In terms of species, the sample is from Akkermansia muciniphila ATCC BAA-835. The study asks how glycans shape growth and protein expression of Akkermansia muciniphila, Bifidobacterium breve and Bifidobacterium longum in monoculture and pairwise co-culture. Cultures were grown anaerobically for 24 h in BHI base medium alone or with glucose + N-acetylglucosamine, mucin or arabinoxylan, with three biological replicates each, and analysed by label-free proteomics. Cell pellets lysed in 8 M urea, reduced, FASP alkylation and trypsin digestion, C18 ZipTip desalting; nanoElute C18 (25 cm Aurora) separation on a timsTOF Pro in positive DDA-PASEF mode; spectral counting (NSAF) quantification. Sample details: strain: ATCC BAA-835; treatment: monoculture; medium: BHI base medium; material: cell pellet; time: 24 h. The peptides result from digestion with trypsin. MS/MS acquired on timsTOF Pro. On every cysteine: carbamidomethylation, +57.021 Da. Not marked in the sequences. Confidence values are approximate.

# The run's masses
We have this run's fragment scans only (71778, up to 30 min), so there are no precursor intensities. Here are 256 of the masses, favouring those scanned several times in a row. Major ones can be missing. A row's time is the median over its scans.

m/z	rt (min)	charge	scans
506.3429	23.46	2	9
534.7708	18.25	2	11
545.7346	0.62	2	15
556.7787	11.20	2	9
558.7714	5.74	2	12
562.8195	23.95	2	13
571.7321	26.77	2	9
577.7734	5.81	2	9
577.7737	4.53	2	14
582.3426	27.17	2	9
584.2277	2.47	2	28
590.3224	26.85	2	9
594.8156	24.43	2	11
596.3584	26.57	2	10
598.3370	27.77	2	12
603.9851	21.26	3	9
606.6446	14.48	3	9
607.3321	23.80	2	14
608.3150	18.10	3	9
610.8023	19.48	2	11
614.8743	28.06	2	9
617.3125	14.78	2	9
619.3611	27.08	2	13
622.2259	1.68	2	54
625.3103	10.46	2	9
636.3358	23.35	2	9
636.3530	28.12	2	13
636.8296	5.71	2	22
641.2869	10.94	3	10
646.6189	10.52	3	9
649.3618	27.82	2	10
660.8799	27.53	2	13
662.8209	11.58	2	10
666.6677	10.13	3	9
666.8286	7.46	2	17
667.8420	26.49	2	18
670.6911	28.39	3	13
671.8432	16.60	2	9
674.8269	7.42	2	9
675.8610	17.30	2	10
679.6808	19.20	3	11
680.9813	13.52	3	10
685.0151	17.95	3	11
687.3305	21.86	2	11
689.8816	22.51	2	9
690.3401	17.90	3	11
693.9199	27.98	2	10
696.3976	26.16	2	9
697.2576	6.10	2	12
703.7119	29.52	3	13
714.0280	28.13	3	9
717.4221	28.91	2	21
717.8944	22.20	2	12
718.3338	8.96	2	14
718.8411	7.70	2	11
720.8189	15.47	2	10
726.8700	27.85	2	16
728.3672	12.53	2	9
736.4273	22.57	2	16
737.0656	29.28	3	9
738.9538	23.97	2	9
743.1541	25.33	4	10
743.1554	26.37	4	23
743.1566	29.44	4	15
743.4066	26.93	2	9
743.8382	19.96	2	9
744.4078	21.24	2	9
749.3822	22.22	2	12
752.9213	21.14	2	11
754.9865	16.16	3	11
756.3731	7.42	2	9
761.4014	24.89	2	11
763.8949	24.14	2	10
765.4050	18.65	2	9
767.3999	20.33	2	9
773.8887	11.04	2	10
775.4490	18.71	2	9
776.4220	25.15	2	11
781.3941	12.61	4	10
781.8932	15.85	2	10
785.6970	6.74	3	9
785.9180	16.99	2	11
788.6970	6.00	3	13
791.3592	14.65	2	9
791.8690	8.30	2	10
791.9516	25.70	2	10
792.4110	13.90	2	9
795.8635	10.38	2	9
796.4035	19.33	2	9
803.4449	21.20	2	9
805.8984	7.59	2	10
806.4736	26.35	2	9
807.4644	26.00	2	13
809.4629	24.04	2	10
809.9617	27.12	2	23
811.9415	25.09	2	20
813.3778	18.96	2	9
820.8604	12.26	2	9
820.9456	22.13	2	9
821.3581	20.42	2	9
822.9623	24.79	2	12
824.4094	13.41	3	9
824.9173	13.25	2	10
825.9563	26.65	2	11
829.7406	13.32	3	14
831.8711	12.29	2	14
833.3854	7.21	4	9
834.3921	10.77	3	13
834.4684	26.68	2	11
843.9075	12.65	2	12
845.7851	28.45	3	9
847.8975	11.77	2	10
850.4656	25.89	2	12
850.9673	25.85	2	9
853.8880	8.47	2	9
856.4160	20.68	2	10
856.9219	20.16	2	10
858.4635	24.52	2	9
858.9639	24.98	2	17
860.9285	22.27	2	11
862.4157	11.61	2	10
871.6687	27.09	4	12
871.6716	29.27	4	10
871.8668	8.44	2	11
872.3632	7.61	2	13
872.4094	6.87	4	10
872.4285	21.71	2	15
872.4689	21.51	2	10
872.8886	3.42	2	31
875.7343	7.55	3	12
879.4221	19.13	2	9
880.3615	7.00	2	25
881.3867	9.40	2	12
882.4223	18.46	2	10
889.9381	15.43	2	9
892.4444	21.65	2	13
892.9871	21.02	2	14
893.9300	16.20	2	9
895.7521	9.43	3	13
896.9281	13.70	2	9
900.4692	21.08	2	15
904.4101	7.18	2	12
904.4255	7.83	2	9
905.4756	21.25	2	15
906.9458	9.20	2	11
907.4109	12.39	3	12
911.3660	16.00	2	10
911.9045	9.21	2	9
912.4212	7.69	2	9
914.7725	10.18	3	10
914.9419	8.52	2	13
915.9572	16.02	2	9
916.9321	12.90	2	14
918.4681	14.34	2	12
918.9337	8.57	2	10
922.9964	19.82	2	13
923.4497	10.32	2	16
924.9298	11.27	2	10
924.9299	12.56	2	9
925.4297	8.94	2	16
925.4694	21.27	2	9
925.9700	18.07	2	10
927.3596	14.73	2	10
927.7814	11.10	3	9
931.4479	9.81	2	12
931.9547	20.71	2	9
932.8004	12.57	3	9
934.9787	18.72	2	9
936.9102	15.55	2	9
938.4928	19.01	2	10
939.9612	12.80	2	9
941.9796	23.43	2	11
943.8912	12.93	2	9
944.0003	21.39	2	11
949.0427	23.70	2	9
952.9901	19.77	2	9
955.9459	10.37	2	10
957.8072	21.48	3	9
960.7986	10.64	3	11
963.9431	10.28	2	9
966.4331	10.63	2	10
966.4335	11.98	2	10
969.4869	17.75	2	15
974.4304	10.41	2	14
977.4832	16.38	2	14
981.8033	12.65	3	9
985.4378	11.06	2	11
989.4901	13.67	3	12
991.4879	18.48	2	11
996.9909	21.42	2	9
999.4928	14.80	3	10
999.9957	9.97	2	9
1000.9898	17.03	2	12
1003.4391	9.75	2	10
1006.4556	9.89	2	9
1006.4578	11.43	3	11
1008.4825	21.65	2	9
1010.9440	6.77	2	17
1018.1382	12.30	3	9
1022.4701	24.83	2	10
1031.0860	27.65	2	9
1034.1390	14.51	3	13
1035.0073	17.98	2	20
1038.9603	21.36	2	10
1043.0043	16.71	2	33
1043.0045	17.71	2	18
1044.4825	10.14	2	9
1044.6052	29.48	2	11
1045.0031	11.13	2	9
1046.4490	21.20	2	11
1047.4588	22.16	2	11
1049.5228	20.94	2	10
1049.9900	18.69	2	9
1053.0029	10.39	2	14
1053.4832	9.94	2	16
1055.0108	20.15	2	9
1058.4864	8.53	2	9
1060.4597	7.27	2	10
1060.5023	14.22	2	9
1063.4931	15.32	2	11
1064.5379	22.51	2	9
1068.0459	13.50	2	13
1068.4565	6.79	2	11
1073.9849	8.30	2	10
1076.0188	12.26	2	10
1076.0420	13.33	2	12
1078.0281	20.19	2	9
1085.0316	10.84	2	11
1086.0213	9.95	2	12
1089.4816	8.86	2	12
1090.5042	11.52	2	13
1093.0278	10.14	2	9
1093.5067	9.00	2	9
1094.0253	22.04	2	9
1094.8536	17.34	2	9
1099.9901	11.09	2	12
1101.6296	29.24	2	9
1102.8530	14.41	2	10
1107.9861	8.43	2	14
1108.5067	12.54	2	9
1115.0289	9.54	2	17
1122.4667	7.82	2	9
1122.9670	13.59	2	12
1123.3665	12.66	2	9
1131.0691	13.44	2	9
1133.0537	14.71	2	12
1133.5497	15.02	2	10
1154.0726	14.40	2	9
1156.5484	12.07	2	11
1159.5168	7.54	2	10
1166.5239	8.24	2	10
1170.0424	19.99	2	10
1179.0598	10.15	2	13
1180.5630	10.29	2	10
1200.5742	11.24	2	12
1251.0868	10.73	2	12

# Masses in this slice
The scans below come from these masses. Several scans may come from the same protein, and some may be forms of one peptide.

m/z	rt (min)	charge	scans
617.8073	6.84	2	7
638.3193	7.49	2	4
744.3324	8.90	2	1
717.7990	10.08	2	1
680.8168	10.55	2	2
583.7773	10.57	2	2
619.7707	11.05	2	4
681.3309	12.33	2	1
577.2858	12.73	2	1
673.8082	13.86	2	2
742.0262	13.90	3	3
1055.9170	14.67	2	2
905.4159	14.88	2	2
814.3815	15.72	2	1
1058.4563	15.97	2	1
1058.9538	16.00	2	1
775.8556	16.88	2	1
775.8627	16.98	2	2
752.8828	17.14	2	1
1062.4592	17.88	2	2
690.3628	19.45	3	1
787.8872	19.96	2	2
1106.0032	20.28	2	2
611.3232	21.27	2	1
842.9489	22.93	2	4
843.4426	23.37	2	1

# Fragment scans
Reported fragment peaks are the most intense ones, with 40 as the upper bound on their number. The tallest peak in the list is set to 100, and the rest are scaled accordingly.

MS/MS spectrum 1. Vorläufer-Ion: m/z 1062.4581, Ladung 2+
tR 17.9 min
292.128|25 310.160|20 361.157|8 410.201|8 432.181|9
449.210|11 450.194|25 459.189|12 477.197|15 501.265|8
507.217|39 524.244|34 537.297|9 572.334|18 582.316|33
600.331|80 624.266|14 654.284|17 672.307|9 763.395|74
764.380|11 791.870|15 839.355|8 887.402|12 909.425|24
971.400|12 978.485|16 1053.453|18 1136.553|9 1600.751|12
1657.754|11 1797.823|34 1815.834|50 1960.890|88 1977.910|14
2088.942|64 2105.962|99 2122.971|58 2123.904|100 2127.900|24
Proposed peptides:
- EAFEFGSTTDYETDELNR, tentative, 60%
What each peak is: 2123.904 precursor, 1053.453 precursor-H2O^2, 477.197 b4, 624.266 b5, 459.189 b4-H2O

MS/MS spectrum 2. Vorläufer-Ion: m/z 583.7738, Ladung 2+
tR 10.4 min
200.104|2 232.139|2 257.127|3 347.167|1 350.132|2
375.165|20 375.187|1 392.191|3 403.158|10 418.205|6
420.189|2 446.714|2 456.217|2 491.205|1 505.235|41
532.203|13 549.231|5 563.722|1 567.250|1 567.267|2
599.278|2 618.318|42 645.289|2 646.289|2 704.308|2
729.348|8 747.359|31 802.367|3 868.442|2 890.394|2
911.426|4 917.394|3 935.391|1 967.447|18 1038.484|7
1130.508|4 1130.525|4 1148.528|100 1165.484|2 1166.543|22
Proposed peptides:
- QAGYELSADGR, firm, 99%
What each peak is: 618.318 y6, 505.235 y5, 747.359 y7, 1166.543 precursor, 967.447 y9, 532.203 b5-NH3, 403.158 b4-NH3, 729.348 y7-H2O, 1038.484 y10, 418.205 y4, 549.231 b5, 257.127 b3, 917.394 b9-H2O, 392.191 a4, 802.367 b8-H2O, 200.104 b2, 446.714 y8-H2O^2, 232.139 y2, 350.132 internal GYE, 420.189 b4, 645.289 b6-NH3, 347.167 y3

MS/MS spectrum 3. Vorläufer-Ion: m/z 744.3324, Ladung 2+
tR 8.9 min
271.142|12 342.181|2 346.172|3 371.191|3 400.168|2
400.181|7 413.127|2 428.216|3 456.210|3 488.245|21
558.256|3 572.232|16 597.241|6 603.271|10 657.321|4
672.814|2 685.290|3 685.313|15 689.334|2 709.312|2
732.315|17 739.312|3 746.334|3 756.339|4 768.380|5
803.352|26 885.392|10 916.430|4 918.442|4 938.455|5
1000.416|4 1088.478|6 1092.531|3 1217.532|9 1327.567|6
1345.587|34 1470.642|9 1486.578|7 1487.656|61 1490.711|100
Proposed peptides:
- AAQEGDIAEDPSER, firm, 99%
What each peak is: 1487.656 precursor, 1345.587 y12, 803.352 y7, 488.245 y4, 732.315 y6, 572.232 b6, 685.313 b7, 271.142 b3, 885.392 b9, 603.271 y5, 1217.532 y11, 400.181 b4, 1088.478 y10, 1327.567 y12-H2O, 756.339 b8, 1000.416 b10, 657.321 a7, 916.430 y8, 739.312 b8-NH3

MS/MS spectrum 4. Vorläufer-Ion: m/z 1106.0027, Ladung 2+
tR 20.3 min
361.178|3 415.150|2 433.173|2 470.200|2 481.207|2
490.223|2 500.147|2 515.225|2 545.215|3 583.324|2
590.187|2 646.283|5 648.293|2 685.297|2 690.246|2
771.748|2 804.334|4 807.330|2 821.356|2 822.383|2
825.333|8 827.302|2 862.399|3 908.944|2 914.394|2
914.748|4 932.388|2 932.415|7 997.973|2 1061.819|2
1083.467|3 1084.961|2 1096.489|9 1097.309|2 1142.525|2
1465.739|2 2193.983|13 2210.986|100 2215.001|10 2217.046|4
Proposed peptides:
- TAEWGTGTQPLLMGYDEADR, good, 90%
What each peak is: 2210.986 precursor, 825.333 y7, 932.415 b9, 646.283 b6, 361.178 y3, 862.399 y16^2, 470.200 b4-H2O, 914.394 b9-H2O, 1142.525 b11, 490.223 y4, 807.330 y7-H2O, 685.297 b7-H2O

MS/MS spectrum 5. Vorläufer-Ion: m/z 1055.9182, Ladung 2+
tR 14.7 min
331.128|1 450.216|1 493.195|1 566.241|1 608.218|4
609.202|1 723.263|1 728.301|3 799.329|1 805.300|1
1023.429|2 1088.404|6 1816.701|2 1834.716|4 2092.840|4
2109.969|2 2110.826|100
Proposed peptides:
- FESEDGGTTVECAYDSMGR, good, 90%
What each peak is: 2110.826 precursor, 1088.404 y9, 1834.716 y17, 608.218 b5, 728.301 y6, 1816.701 y17-H2O, 1023.429 b10, 805.300 b8-H2O, 493.195 b4, 799.329 y7, 450.216 y4

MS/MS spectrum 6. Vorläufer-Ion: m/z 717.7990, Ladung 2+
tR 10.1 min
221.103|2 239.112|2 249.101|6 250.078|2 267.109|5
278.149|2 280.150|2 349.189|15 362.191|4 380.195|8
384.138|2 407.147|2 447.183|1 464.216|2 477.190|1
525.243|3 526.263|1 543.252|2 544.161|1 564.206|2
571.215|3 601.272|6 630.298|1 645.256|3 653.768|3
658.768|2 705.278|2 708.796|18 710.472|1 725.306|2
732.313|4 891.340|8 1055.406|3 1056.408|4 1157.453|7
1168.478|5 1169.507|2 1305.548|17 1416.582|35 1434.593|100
Proposed peptides:
- EHLYCMHDAMK, firm, 99%
What each peak is: 1434.593 precursor, 708.796 precursor-H2O^2, 1305.548 y10, 349.189 y3, 380.195 b3, 1157.453 b9, 249.101 b2-H2O, 601.272 y5, 267.109 b2, 1168.478 y9, 732.313 y6, 525.243 b4-H2O, 1055.406 y8, 464.216 y4, 278.149 y2, 239.112 a2, 543.252 b4, 447.183 y4-NH3, 544.161 internal CMHD, 477.190 b7-H2O^2

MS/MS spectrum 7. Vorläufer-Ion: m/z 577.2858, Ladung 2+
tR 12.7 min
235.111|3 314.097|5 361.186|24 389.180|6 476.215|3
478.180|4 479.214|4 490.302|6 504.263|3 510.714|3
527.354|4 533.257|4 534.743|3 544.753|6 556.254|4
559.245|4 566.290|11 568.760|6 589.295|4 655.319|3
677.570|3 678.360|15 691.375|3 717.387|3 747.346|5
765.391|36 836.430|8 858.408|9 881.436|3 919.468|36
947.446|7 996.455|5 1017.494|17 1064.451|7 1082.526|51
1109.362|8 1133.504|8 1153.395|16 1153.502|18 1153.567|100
Proposed peptides:
- AYT(-h2o)ASGMTLTR, good, 90%
What each peak is: 1153.567 precursor, 1082.526 y10, 919.468 y9, 765.391 y7, 361.186 a4, 678.360 y6, 836.430 y8, 389.180 b4, 490.302 y4, 533.257 y10-NH3^2, 235.111 b2, 476.215 b5

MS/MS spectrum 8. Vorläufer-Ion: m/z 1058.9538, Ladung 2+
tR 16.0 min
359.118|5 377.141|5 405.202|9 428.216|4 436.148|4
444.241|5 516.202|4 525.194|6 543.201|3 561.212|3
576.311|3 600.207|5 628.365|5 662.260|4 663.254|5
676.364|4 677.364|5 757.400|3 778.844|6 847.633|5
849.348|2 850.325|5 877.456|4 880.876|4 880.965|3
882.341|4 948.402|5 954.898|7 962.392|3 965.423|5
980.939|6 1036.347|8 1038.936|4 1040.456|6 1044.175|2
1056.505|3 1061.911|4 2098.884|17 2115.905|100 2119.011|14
Proposed peptides:
- ADGDTTTWNYDEATGLETR picked at isotope +1, good, 90%
What each peak is: 2115.905 precursor, 359.118 b4, 677.364 y6 iso1, 965.423 y17^2, 662.260 b7, 676.364 y6, 543.201 b6-H2O, 561.212 b6

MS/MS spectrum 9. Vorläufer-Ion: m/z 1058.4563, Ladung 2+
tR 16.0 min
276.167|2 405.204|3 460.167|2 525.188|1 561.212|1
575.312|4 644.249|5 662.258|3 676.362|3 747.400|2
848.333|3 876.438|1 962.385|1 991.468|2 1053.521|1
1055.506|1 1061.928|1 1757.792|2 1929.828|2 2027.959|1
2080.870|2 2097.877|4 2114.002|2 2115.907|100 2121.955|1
Proposed peptides:
- ADGDTTTWNYDEATGLETR, firm, 99%
What each peak is: 2115.907 precursor, 644.249 b7-H2O, 575.312 y5, 676.362 y6, 662.258 b7, 848.333 b8, 405.204 y3, 991.468 y9, 747.400 y7, 460.167 b5, 1757.792 y15, 1929.828 y17, 276.167 y2, 962.385 b9, 561.212 b6, 876.438 y8

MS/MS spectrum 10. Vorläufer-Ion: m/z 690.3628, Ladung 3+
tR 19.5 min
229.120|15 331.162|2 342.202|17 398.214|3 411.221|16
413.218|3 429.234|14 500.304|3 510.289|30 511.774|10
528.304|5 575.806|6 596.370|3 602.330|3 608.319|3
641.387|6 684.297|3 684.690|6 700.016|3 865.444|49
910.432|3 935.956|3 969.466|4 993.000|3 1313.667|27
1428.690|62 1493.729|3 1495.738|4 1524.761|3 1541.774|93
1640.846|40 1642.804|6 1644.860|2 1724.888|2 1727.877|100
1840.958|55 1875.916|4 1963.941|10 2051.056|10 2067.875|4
Proposed peptides:
- DLLSVIDYQRPGSANPPAR, firm, 99%
What each peak is: 1727.877 y16, 1541.774 y14, 1428.690 y13, 1840.958 y17, 1640.846 y15, 510.289 b5-H2O, 1313.667 y12, 342.202 b3, 411.221 b4-H2O, 229.120 b2, 429.234 b4, 511.774 y10^2, 684.690 precursor-NH3^3, 575.806 y11^2, 641.387 b6, 528.304 b5, 398.214 internal RPGS, 1524.761 y14-NH3, 602.330 b10^2, 608.319 y6-NH3, 500.304 a5

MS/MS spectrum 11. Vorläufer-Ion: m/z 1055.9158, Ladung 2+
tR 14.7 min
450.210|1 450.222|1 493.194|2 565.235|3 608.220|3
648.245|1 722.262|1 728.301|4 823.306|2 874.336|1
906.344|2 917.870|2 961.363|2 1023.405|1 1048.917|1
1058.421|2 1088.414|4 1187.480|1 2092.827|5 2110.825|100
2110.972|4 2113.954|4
The same precursor as scan 5 and at about the same time. The peaks in common include scan 5's b4, b5, y4, y6 and y9.
Proposed peptides:
- FESEDGGTTVECAYDSMGR, firm, 99%
What each peak is: 2110.825 precursor, 728.301 y6, 1088.414 y9, 608.220 b5, 565.235 y5, 823.306 b8, 917.870 y17^2, 906.344 b9-H2O, 493.194 b4, 722.262 b7, 874.336 y16^2, 1187.480 y10, 450.210 y4

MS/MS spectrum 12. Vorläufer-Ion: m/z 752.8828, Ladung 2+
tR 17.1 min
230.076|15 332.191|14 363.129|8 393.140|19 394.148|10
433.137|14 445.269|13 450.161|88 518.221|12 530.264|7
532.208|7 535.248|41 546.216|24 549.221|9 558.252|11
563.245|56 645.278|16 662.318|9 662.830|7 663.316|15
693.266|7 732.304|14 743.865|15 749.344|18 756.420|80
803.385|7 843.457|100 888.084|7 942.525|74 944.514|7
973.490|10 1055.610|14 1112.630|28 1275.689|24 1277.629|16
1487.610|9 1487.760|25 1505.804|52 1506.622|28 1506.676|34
Proposed peptides:
- DNYGIVSPDVIQGK, firm, 99%
What each peak is: 843.457 y8, 450.161 b4, 756.420 y7, 942.525 y9, 563.245 b5, 535.248 a5, 1112.630 y11, 546.216 b5-NH3, 1275.689 y12, 393.140 b3, 749.344 b7, 645.278 b6-NH3, 230.076 b2, 332.191 y3, 1055.610 y10, 433.137 b4-NH3, 662.318 b6

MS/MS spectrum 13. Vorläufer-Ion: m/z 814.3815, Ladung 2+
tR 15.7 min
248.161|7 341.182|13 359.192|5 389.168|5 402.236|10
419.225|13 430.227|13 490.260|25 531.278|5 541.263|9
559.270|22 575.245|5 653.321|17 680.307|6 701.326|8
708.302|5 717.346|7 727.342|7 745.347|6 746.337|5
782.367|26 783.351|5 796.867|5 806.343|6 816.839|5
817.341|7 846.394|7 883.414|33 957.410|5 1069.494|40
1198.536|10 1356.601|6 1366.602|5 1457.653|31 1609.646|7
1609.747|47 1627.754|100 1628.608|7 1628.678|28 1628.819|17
Proposed peptides:
- GLTSAEWTEYAGNTK, firm, 99%
What each peak is: 1627.754 precursor, 1069.494 y9, 883.414 y8, 1457.653 y13, 782.367 y7, 490.260 y5, 559.270 b6, 653.321 y6, 419.225 y4, 430.227 b5, 341.182 b4-H2O, 1198.536 y10, 402.236 a5, 541.263 b6-H2O, 846.394 b8, 727.342 b7-H2O, 248.161 y2, 745.347 b7, 1356.601 y12, 359.192 b4, 531.278 a6, 389.168 internal TSAE

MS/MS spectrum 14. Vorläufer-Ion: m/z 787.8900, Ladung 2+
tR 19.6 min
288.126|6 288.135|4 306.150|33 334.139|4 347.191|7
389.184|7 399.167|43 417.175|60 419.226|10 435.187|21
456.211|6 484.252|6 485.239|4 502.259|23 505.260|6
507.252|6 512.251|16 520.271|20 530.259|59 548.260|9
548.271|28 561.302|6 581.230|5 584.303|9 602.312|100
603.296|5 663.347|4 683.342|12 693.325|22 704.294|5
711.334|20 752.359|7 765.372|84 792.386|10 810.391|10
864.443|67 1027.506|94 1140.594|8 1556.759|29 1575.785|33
Proposed peptides:
- EGFTIYVYPGTAEK, firm, 99%
What each peak is: 602.312 y6, 1027.506 y9, 765.372 y7, 864.443 y8, 417.175 b4-H2O, 530.259 b5-H2O, 548.271 b5, 693.325 b6-H2O, 435.187 b4, 520.271 a5, 711.334 b6, 683.342 a6, 419.226 internal GFTI, 792.386 b7-H2O, 584.303 y6-H2O, 1140.594 y10, 347.191 y3, 505.260 y5, 456.211 internal PGTAE, 334.139 b3

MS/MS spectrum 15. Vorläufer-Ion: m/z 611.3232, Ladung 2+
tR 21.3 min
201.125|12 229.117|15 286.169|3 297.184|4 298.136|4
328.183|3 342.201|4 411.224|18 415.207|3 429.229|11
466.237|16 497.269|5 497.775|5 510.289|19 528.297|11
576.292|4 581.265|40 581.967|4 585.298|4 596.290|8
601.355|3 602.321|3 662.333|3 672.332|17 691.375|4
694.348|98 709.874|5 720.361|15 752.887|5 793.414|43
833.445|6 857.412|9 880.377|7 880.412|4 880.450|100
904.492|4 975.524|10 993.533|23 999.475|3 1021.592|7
Against scan 10, the neutral mass is about 847.43 Da lighter. The peaks in common include that scan's b2, b3, b4 and b5. Moved by the same mass: scan 10's y12 to 466.237 (y3 here), y13 to 581.265 (y4 here), y14 to 694.348 (y5 here), y15 to 793.414 (y6 here), y16 to 880.450 (y7 here).
Proposed peptides:
- DLLSVIDYQR, firm, 99%
What each peak is: 880.450 y7, 694.348 y5, 793.414 y6, 581.265 y4, 993.533 y8, 510.289 b5-H2O, 411.224 b4-H2O, 466.237 y3, 229.117 b2, 201.125 a2, 429.229 b4, 528.297 b5, 975.524 y8-H2O, 497.775 y8^2 iso1, 497.269 y8^2, 342.201 b3, 602.321 precursor-H2O^2, 328.183 internal VID

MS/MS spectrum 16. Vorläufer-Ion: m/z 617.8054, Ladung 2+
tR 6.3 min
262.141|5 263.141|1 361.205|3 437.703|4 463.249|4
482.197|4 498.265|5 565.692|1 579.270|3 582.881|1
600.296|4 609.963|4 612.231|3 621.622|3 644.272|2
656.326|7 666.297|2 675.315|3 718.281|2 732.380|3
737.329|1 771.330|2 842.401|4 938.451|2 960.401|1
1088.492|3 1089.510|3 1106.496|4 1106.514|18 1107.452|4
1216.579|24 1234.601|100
Proposed peptides:
- KTYADGTHVDK, firm, 99%
What each peak is: 1234.601 precursor, 1106.514 y10, 656.326 y6, 498.265 y4, 262.141 y2, 842.401 y8, 437.703 b8^2, 361.205 y3, 579.270 b5, 1088.492 b10, 737.329 b7

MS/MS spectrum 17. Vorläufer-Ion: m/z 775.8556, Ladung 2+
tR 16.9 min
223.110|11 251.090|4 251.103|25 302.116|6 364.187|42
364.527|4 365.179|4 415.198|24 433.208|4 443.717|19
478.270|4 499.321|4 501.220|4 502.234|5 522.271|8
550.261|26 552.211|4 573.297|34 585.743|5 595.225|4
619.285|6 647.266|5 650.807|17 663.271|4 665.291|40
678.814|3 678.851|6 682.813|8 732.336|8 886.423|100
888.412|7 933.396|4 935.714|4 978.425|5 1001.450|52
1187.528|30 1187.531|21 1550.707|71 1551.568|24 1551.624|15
Proposed peptides:
- SYIWDPSEPEATR, firm, 99%
What each peak is: 886.423 y8, 1550.707 precursor, 1001.450 y9, 364.187 b3, 665.291 b5, 573.297 y5, 550.261 b4, 251.103 b2, 415.198 internal IWD, 1187.531 y10, 443.717 y8^2, 650.807 y11^2, 223.110 a2, 522.271 a4, 732.336 y12^2, 978.425 b8

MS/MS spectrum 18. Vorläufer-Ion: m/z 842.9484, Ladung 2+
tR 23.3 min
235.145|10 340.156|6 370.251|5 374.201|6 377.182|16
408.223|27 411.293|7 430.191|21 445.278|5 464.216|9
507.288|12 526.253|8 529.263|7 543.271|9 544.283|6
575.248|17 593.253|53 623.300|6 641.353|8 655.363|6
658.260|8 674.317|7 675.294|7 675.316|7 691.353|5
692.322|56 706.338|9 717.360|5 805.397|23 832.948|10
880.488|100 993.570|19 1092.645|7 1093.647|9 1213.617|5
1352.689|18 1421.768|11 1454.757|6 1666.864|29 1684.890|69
Proposed peptides:
- YVNSEVIPYLVFNK, firm, 99%
What each peak is: 880.488 y7, 1684.890 precursor, 692.322 b6, 593.253 b5, 408.223 y3, 805.397 b7, 430.191 internal VNSE, 993.570 y8, 575.248 b5-H2O, 377.182 b3, 507.288 y4, 235.145 a2, 464.216 b4, 1093.647 y9 iso1, 675.294 b6-NH3, 674.317 b6-H2O, 1092.645 y9

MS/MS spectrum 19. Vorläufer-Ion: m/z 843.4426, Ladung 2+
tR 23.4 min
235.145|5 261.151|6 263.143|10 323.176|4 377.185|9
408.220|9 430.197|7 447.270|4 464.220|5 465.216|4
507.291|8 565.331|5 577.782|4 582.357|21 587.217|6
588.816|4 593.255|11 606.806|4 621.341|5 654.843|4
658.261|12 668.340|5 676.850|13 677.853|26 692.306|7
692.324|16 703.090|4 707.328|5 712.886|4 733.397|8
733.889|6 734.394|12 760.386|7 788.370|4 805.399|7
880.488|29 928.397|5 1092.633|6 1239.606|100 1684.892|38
Proposed peptides:
- YVNSEVIPYLVFNK picked at isotope +1, good, 90%
What each peak is: 1684.892 precursor, 880.488 y7, 692.324 b6, 593.255 b5, 263.143 b2, 408.220 y3, 377.185 b3, 507.291 y4, 805.399 b7, 1092.633 y9, 261.151 y2, 464.220 b4, 235.145 a2, 788.370 b7-NH3

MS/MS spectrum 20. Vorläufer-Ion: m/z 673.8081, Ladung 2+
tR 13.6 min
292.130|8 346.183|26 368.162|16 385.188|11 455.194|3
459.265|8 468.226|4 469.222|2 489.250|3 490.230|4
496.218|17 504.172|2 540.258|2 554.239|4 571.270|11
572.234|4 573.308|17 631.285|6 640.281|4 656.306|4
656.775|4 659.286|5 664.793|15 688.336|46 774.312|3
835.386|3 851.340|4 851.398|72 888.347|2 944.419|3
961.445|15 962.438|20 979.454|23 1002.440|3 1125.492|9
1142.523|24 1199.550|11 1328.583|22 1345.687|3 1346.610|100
Proposed peptides:
- FGYQYDNIGNR, firm, 99%
What each peak is: 1346.610 precursor, 851.398 y7, 688.336 y6, 346.183 y3, 1142.523 y9, 979.454 y8, 962.438 y8-NH3, 573.308 y5, 496.218 b4, 368.162 b3, 664.793 precursor-H2O^2, 961.445 y8-H2O, 1199.550 y10, 1125.492 y9-NH3, 292.130 internal YQ, 459.265 y4, 631.285 a5, 659.286 b5, 468.226 a4, 490.230 y8^2, 774.312 b6, 455.194 internal YQY, 888.347 b7

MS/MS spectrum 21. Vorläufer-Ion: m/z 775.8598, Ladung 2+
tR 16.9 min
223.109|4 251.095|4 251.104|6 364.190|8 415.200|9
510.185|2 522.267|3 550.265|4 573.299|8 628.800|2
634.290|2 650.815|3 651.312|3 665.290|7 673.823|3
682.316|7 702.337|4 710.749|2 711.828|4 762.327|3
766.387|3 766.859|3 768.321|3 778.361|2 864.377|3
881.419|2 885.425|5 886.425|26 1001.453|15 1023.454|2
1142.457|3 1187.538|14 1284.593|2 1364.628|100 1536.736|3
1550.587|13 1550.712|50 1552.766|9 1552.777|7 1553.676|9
The same precursor as scan 17 and at about the same time. Shared peaks include scan 17's b3, b4, b5, y5, y8, y9, y10 and y11^2.
Proposed peptides:
- SYIWDPSEPEATR, firm, 99%
What each peak is: 1550.712 precursor, 886.425 y8, 1001.453 y9, 1187.538 y10, 415.200 internal IWD, 573.299 y5, 364.190 b3, 665.290 b5, 251.104 b2, 702.337 y6, 550.265 b4, 223.109 a2, 651.312 y11^2 iso1, 766.859 precursor-H2O^2, 522.267 a4, 650.815 y11^2

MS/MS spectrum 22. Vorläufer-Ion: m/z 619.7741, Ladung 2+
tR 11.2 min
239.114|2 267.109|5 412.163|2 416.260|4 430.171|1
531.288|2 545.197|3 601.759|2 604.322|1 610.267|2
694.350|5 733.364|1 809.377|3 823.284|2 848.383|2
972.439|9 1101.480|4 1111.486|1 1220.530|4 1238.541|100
Proposed peptides:
- HEYDYDALGR, firm, 99%
What each peak is: 1238.541 precursor, 972.439 y8, 694.350 y6, 267.109 b2, 1101.480 y9, 416.260 y4, 545.197 b4, 809.377 y7, 239.114 a2, 412.163 b3-H2O, 531.288 y5, 823.284 b6, 430.171 b3

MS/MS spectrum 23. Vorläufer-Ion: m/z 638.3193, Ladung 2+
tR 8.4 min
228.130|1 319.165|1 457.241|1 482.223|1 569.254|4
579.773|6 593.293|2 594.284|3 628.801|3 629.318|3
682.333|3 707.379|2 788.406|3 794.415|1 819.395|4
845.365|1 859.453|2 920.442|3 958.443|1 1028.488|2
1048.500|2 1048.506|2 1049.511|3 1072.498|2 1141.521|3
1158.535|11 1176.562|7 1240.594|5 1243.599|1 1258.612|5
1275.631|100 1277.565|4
Proposed peptides:
- VQQTHLSYDGK, firm, 99%
What each peak is: 1275.631 precursor, 1158.535 y10-H2O, 1176.562 y10, 579.773 y10-H2O^2, 819.395 y7, 569.254 y5, 682.333 y6, 920.442 y8, 629.318 precursor-H2O^2, 1049.511 y9 iso1, 1048.506 y9, 707.379 b6, 1072.498 b9, 794.415 b7, 319.165 y3, 457.241 b4, 482.223 y4, 228.130 b2

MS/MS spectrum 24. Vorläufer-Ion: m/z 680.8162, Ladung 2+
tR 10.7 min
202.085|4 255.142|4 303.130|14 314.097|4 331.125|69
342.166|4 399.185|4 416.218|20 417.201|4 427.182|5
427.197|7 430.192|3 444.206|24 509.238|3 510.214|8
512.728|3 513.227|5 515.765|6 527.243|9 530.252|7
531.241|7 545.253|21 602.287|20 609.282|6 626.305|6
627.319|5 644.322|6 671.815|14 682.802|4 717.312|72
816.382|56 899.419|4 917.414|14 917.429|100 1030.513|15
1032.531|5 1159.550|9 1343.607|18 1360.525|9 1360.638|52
Proposed peptides:
- SNEITVDADGSPR, firm, 99%
What each peak is: 917.429 y9, 717.312 y7, 331.125 b3, 816.382 y8, 444.206 b4, 545.253 b5, 416.218 y4, 602.287 y6, 1030.513 y10, 303.130 a3, 671.815 precursor-H2O^2, 527.243 b5-H2O, 1159.550 y11, 626.305 b6-H2O, 515.765 y10^2, 644.322 b6, 427.182 b4-NH3, 899.419 y9-H2O, 255.142 y2-NH3, 202.085 b2, 314.097 b3-NH3

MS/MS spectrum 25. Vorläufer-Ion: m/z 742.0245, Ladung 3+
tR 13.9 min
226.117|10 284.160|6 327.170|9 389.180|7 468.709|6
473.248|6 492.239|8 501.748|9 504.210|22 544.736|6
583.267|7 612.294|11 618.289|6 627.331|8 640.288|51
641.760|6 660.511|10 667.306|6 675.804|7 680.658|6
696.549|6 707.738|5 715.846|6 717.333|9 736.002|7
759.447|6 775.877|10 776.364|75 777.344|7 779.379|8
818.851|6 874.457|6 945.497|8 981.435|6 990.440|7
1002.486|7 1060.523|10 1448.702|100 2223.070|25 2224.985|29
Proposed peptides:
- NRGEAFTPQYDADGNQTLVK, good, 90%
What each peak is: 1448.702 y13, 776.364 b7, 640.288 b11^2, 504.210 internal PQYD, 612.294 y11^2, 226.117 internal PQ, 1060.523 y10, 945.497 y9, 492.239 b9-H2O^2, 389.180 internal PQY, 675.804 b12^2, 473.248 y9^2, 818.851 b15^2, 715.846 y13-H2O^2, 981.435 b18-NH3^2, 874.457 y8

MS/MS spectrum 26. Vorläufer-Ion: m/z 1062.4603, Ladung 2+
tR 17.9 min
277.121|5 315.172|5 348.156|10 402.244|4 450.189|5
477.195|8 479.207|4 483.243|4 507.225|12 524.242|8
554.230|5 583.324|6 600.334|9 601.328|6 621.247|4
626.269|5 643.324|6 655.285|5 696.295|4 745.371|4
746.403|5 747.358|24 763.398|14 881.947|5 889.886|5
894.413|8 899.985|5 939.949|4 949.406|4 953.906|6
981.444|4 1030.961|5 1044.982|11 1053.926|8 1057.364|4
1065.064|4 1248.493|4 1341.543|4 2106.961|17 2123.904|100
Proposed peptides:
- EAFEFGSTTDYETDELNR, good, 90%
What each peak is: 2123.904 precursor, 747.358 y6, 348.156 b3, 477.195 b4, 953.906 y16-NH3^2, 402.244 y3, 1248.493 b11

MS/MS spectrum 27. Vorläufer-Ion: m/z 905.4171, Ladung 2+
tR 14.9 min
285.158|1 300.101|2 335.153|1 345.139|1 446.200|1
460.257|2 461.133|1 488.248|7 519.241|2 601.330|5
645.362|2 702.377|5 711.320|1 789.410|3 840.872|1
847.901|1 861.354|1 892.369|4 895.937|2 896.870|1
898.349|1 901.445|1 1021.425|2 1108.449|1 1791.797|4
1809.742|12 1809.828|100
Proposed peptides:
- PYGGLITSEGNMAEENK, good, 90%
What each peak is: 1809.828 precursor, 488.248 b5, 601.330 b6, 702.377 b7, 892.369 y8, 789.410 b8, 519.241 y4, 1021.425 y9, 460.257 a5, 1108.449 y10

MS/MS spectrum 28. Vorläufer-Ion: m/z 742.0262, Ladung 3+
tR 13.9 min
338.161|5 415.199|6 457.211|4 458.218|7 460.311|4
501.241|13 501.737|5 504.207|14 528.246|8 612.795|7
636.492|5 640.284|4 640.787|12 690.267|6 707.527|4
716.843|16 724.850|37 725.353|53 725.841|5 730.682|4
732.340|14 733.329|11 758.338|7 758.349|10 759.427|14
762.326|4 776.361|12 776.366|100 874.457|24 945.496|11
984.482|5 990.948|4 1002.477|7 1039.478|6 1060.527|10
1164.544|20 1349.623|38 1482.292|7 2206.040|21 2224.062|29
The same precursor as scan 25 and at about the same time. Shared peaks include that scan's b7, b11^2, y8, y9 and y10.
Proposed peptides:
- NRGEAFTPQYDADGNQTLVK, firm, 99%
What each peak is: 776.366 b7, 725.353 y13^2 iso1, 724.850 y13^2, 2224.062 precursor, 874.457 y8, 1164.544 b10, 504.207 internal PQYD, 759.427 y7, 501.241 b9^2, 733.329 b13^2, 945.496 y9, 1060.527 y10, 758.349 b7-H2O, 528.246 b5, 690.267 internal PQYDAD, 1039.478 b19^2, 338.161 b6^2, 640.284 b11^2, 460.311 y4, 457.211 b4

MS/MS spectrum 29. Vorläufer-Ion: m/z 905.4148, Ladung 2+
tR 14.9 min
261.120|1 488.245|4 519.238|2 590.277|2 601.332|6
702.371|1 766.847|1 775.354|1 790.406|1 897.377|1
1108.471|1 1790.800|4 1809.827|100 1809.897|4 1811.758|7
The same precursor as scan 27 and at about the same time. Shared peaks include scan 27's b5, b6, b7, y4 and y10.
Proposed peptides:
- PYGGLITSEGNMAEENK, good, 90%
What each peak is: 1809.827 precursor, 601.332 b6, 488.245 b5, 519.238 y4, 590.277 y5, 1108.471 y10, 261.120 b2, 702.371 b7, 766.847 y15-NH3^2, 775.354 y15^2

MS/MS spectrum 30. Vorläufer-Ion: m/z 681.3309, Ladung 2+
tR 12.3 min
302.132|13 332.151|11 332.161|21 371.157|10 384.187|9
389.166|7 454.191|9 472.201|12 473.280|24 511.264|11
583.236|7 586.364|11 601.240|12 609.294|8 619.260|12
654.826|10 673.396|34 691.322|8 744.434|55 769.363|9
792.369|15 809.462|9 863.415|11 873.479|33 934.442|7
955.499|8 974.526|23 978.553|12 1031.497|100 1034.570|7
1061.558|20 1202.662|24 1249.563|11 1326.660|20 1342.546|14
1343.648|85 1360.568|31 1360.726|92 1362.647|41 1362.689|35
Proposed peptides:
- QPDPPTFTTETK, tentative, 60%
What each peak is: 619.260 b6-NH3, 511.264 y9^2

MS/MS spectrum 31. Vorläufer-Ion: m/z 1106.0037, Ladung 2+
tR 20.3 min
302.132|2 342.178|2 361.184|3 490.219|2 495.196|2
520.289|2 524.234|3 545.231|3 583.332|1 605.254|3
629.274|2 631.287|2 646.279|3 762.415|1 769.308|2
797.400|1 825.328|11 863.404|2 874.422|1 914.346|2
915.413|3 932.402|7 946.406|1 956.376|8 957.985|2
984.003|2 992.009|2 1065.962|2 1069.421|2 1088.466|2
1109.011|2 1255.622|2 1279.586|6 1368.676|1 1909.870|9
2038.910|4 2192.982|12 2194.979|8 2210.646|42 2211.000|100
The same precursor as scan 4 and at about the same time. Recurring here: scan 4's b6, b9, y3, y4 and y7.
Proposed peptides:
- TAEWGTGTQPLLMGYDEADR, firm, 99%
What each peak is: 2211.000 precursor, 825.328 y7, 1909.870 y17, 956.376 y8, 932.402 b9, 1279.586 y11, 2038.910 y18, 605.254 y5, 545.231 b5, 646.279 b6, 361.184 y3, 1255.622 b12, 490.219 y4, 302.132 b3, 631.287 y11-H2O^2, 1368.676 b13-H2O

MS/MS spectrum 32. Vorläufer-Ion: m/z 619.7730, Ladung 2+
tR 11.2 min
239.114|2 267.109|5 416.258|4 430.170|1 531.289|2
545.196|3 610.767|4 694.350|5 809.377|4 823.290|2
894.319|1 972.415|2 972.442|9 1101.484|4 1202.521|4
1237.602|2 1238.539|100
The same precursor as scan 22 and at about the same time. The peaks in common include that scan's b4, b6, y4, y5, y6, y7, y8 and y9.
Proposed peptides:
- HEYDYDALGR, firm, 99%
What each peak is: 1238.539 precursor, 972.442 y8, 694.350 y6, 267.109 b2, 1101.484 y9, 809.377 y7, 416.258 y4, 610.767 precursor-H2O^2, 545.196 b4, 239.114 a2, 823.290 b6, 531.289 y5, 430.170 b3, 894.319 b7

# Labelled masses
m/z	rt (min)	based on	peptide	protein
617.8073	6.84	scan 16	KTYADGTHVDK	YD repeat protein (B2UR84)
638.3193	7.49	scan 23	VQQTHLSYDGK	YD repeat protein (B2UR84)
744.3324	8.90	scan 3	AAQEGDIAEDPSER	YD repeat protein (B2UR84)
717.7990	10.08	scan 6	EHLYCMHDAMK	YD repeat protein (B2UR84)
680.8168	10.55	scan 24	SNEITVDADGSPR	YD repeat protein (B2UR84)
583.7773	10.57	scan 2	QAGYELSADGR	YD repeat protein (B2UR84)
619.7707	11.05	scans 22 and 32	HEYDYDALGR	YD repeat protein (B2UR84)
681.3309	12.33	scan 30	QPDPPTFTTETK (uncertain)	YD repeat protein (B2UR84), if the peptide is right
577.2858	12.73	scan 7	AYT(-h2o)ASGMTLTR	YD repeat protein (B2UR84)
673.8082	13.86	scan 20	FGYQYDNIGNR	YD repeat protein (B2UR84)
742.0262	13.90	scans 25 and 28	NRGEAFTPQYDADGNQTLVK	YD repeat protein (B2UR84)
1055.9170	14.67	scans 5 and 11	FESEDGGTTVECAYDSMGR	YD repeat protein (B2UR84)
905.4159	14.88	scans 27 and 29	PYGGLITSEGNMAEENK	YD repeat protein (B2UR84)
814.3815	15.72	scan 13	GLTSAEWTEYAGNTK	YD repeat protein (B2UR84)
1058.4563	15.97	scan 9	ADGDTTTWNYDEATGLETR	YD repeat protein (B2UR84)
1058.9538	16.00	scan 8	ADGDTTTWNYDEATGLETR picked at isotope +1	YD repeat protein (B2UR84)
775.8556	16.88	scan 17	SYIWDPSEPEATR	YD repeat protein (B2UR84)
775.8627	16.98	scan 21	SYIWDPSEPEATR	YD repeat protein (B2UR84)
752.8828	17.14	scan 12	DNYGIVSPDVIQGK	YD repeat protein (B2UR84)
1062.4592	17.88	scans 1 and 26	EAFEFGSTTDYETDELNR	YD repeat protein (B2UR84)
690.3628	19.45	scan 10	DLLSVIDYQRPGSANPPAR	YD repeat protein (B2UR84)
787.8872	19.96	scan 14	EGFTIYVYPGTAEK	YD repeat protein (B2UR84)
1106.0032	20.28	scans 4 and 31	TAEWGTGTQPLLMGYDEADR	YD repeat protein (B2UR84)
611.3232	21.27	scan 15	DLLSVIDYQR	YD repeat protein (B2UR84)
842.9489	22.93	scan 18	YVNSEVIPYLVFNK	YD repeat protein (B2UR84)
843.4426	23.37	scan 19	YVNSEVIPYLVFNK picked at isotope +1	YD repeat protein (B2UR84)

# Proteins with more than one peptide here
- Scans 2, 3, 4, 5, 6, 7, 8, 9, 10, 11, 12, 13, 14, 15, 16, 17, 18, 19, 20, 21, 22, 23, 24, 25, 26, 27, 28, 29, 31 and 32: 22 peptides of YD repeat protein (Amuc_1143, B2UR84). These scans cover residues 1077-1091, 1130-1140, 1202-1221, 1230-1273, 1369-1379, 1381-1391, 1437-1465, 1503-1513, 1515-1532, 1539-1558, 1577-1595, 1636-1648, 1664-1674, 1694-1710, 1803-1815, 1835-1848, 1875-1888 and 1953-1966 of its 1991 residues. Scans 1 and 30 may belong here too.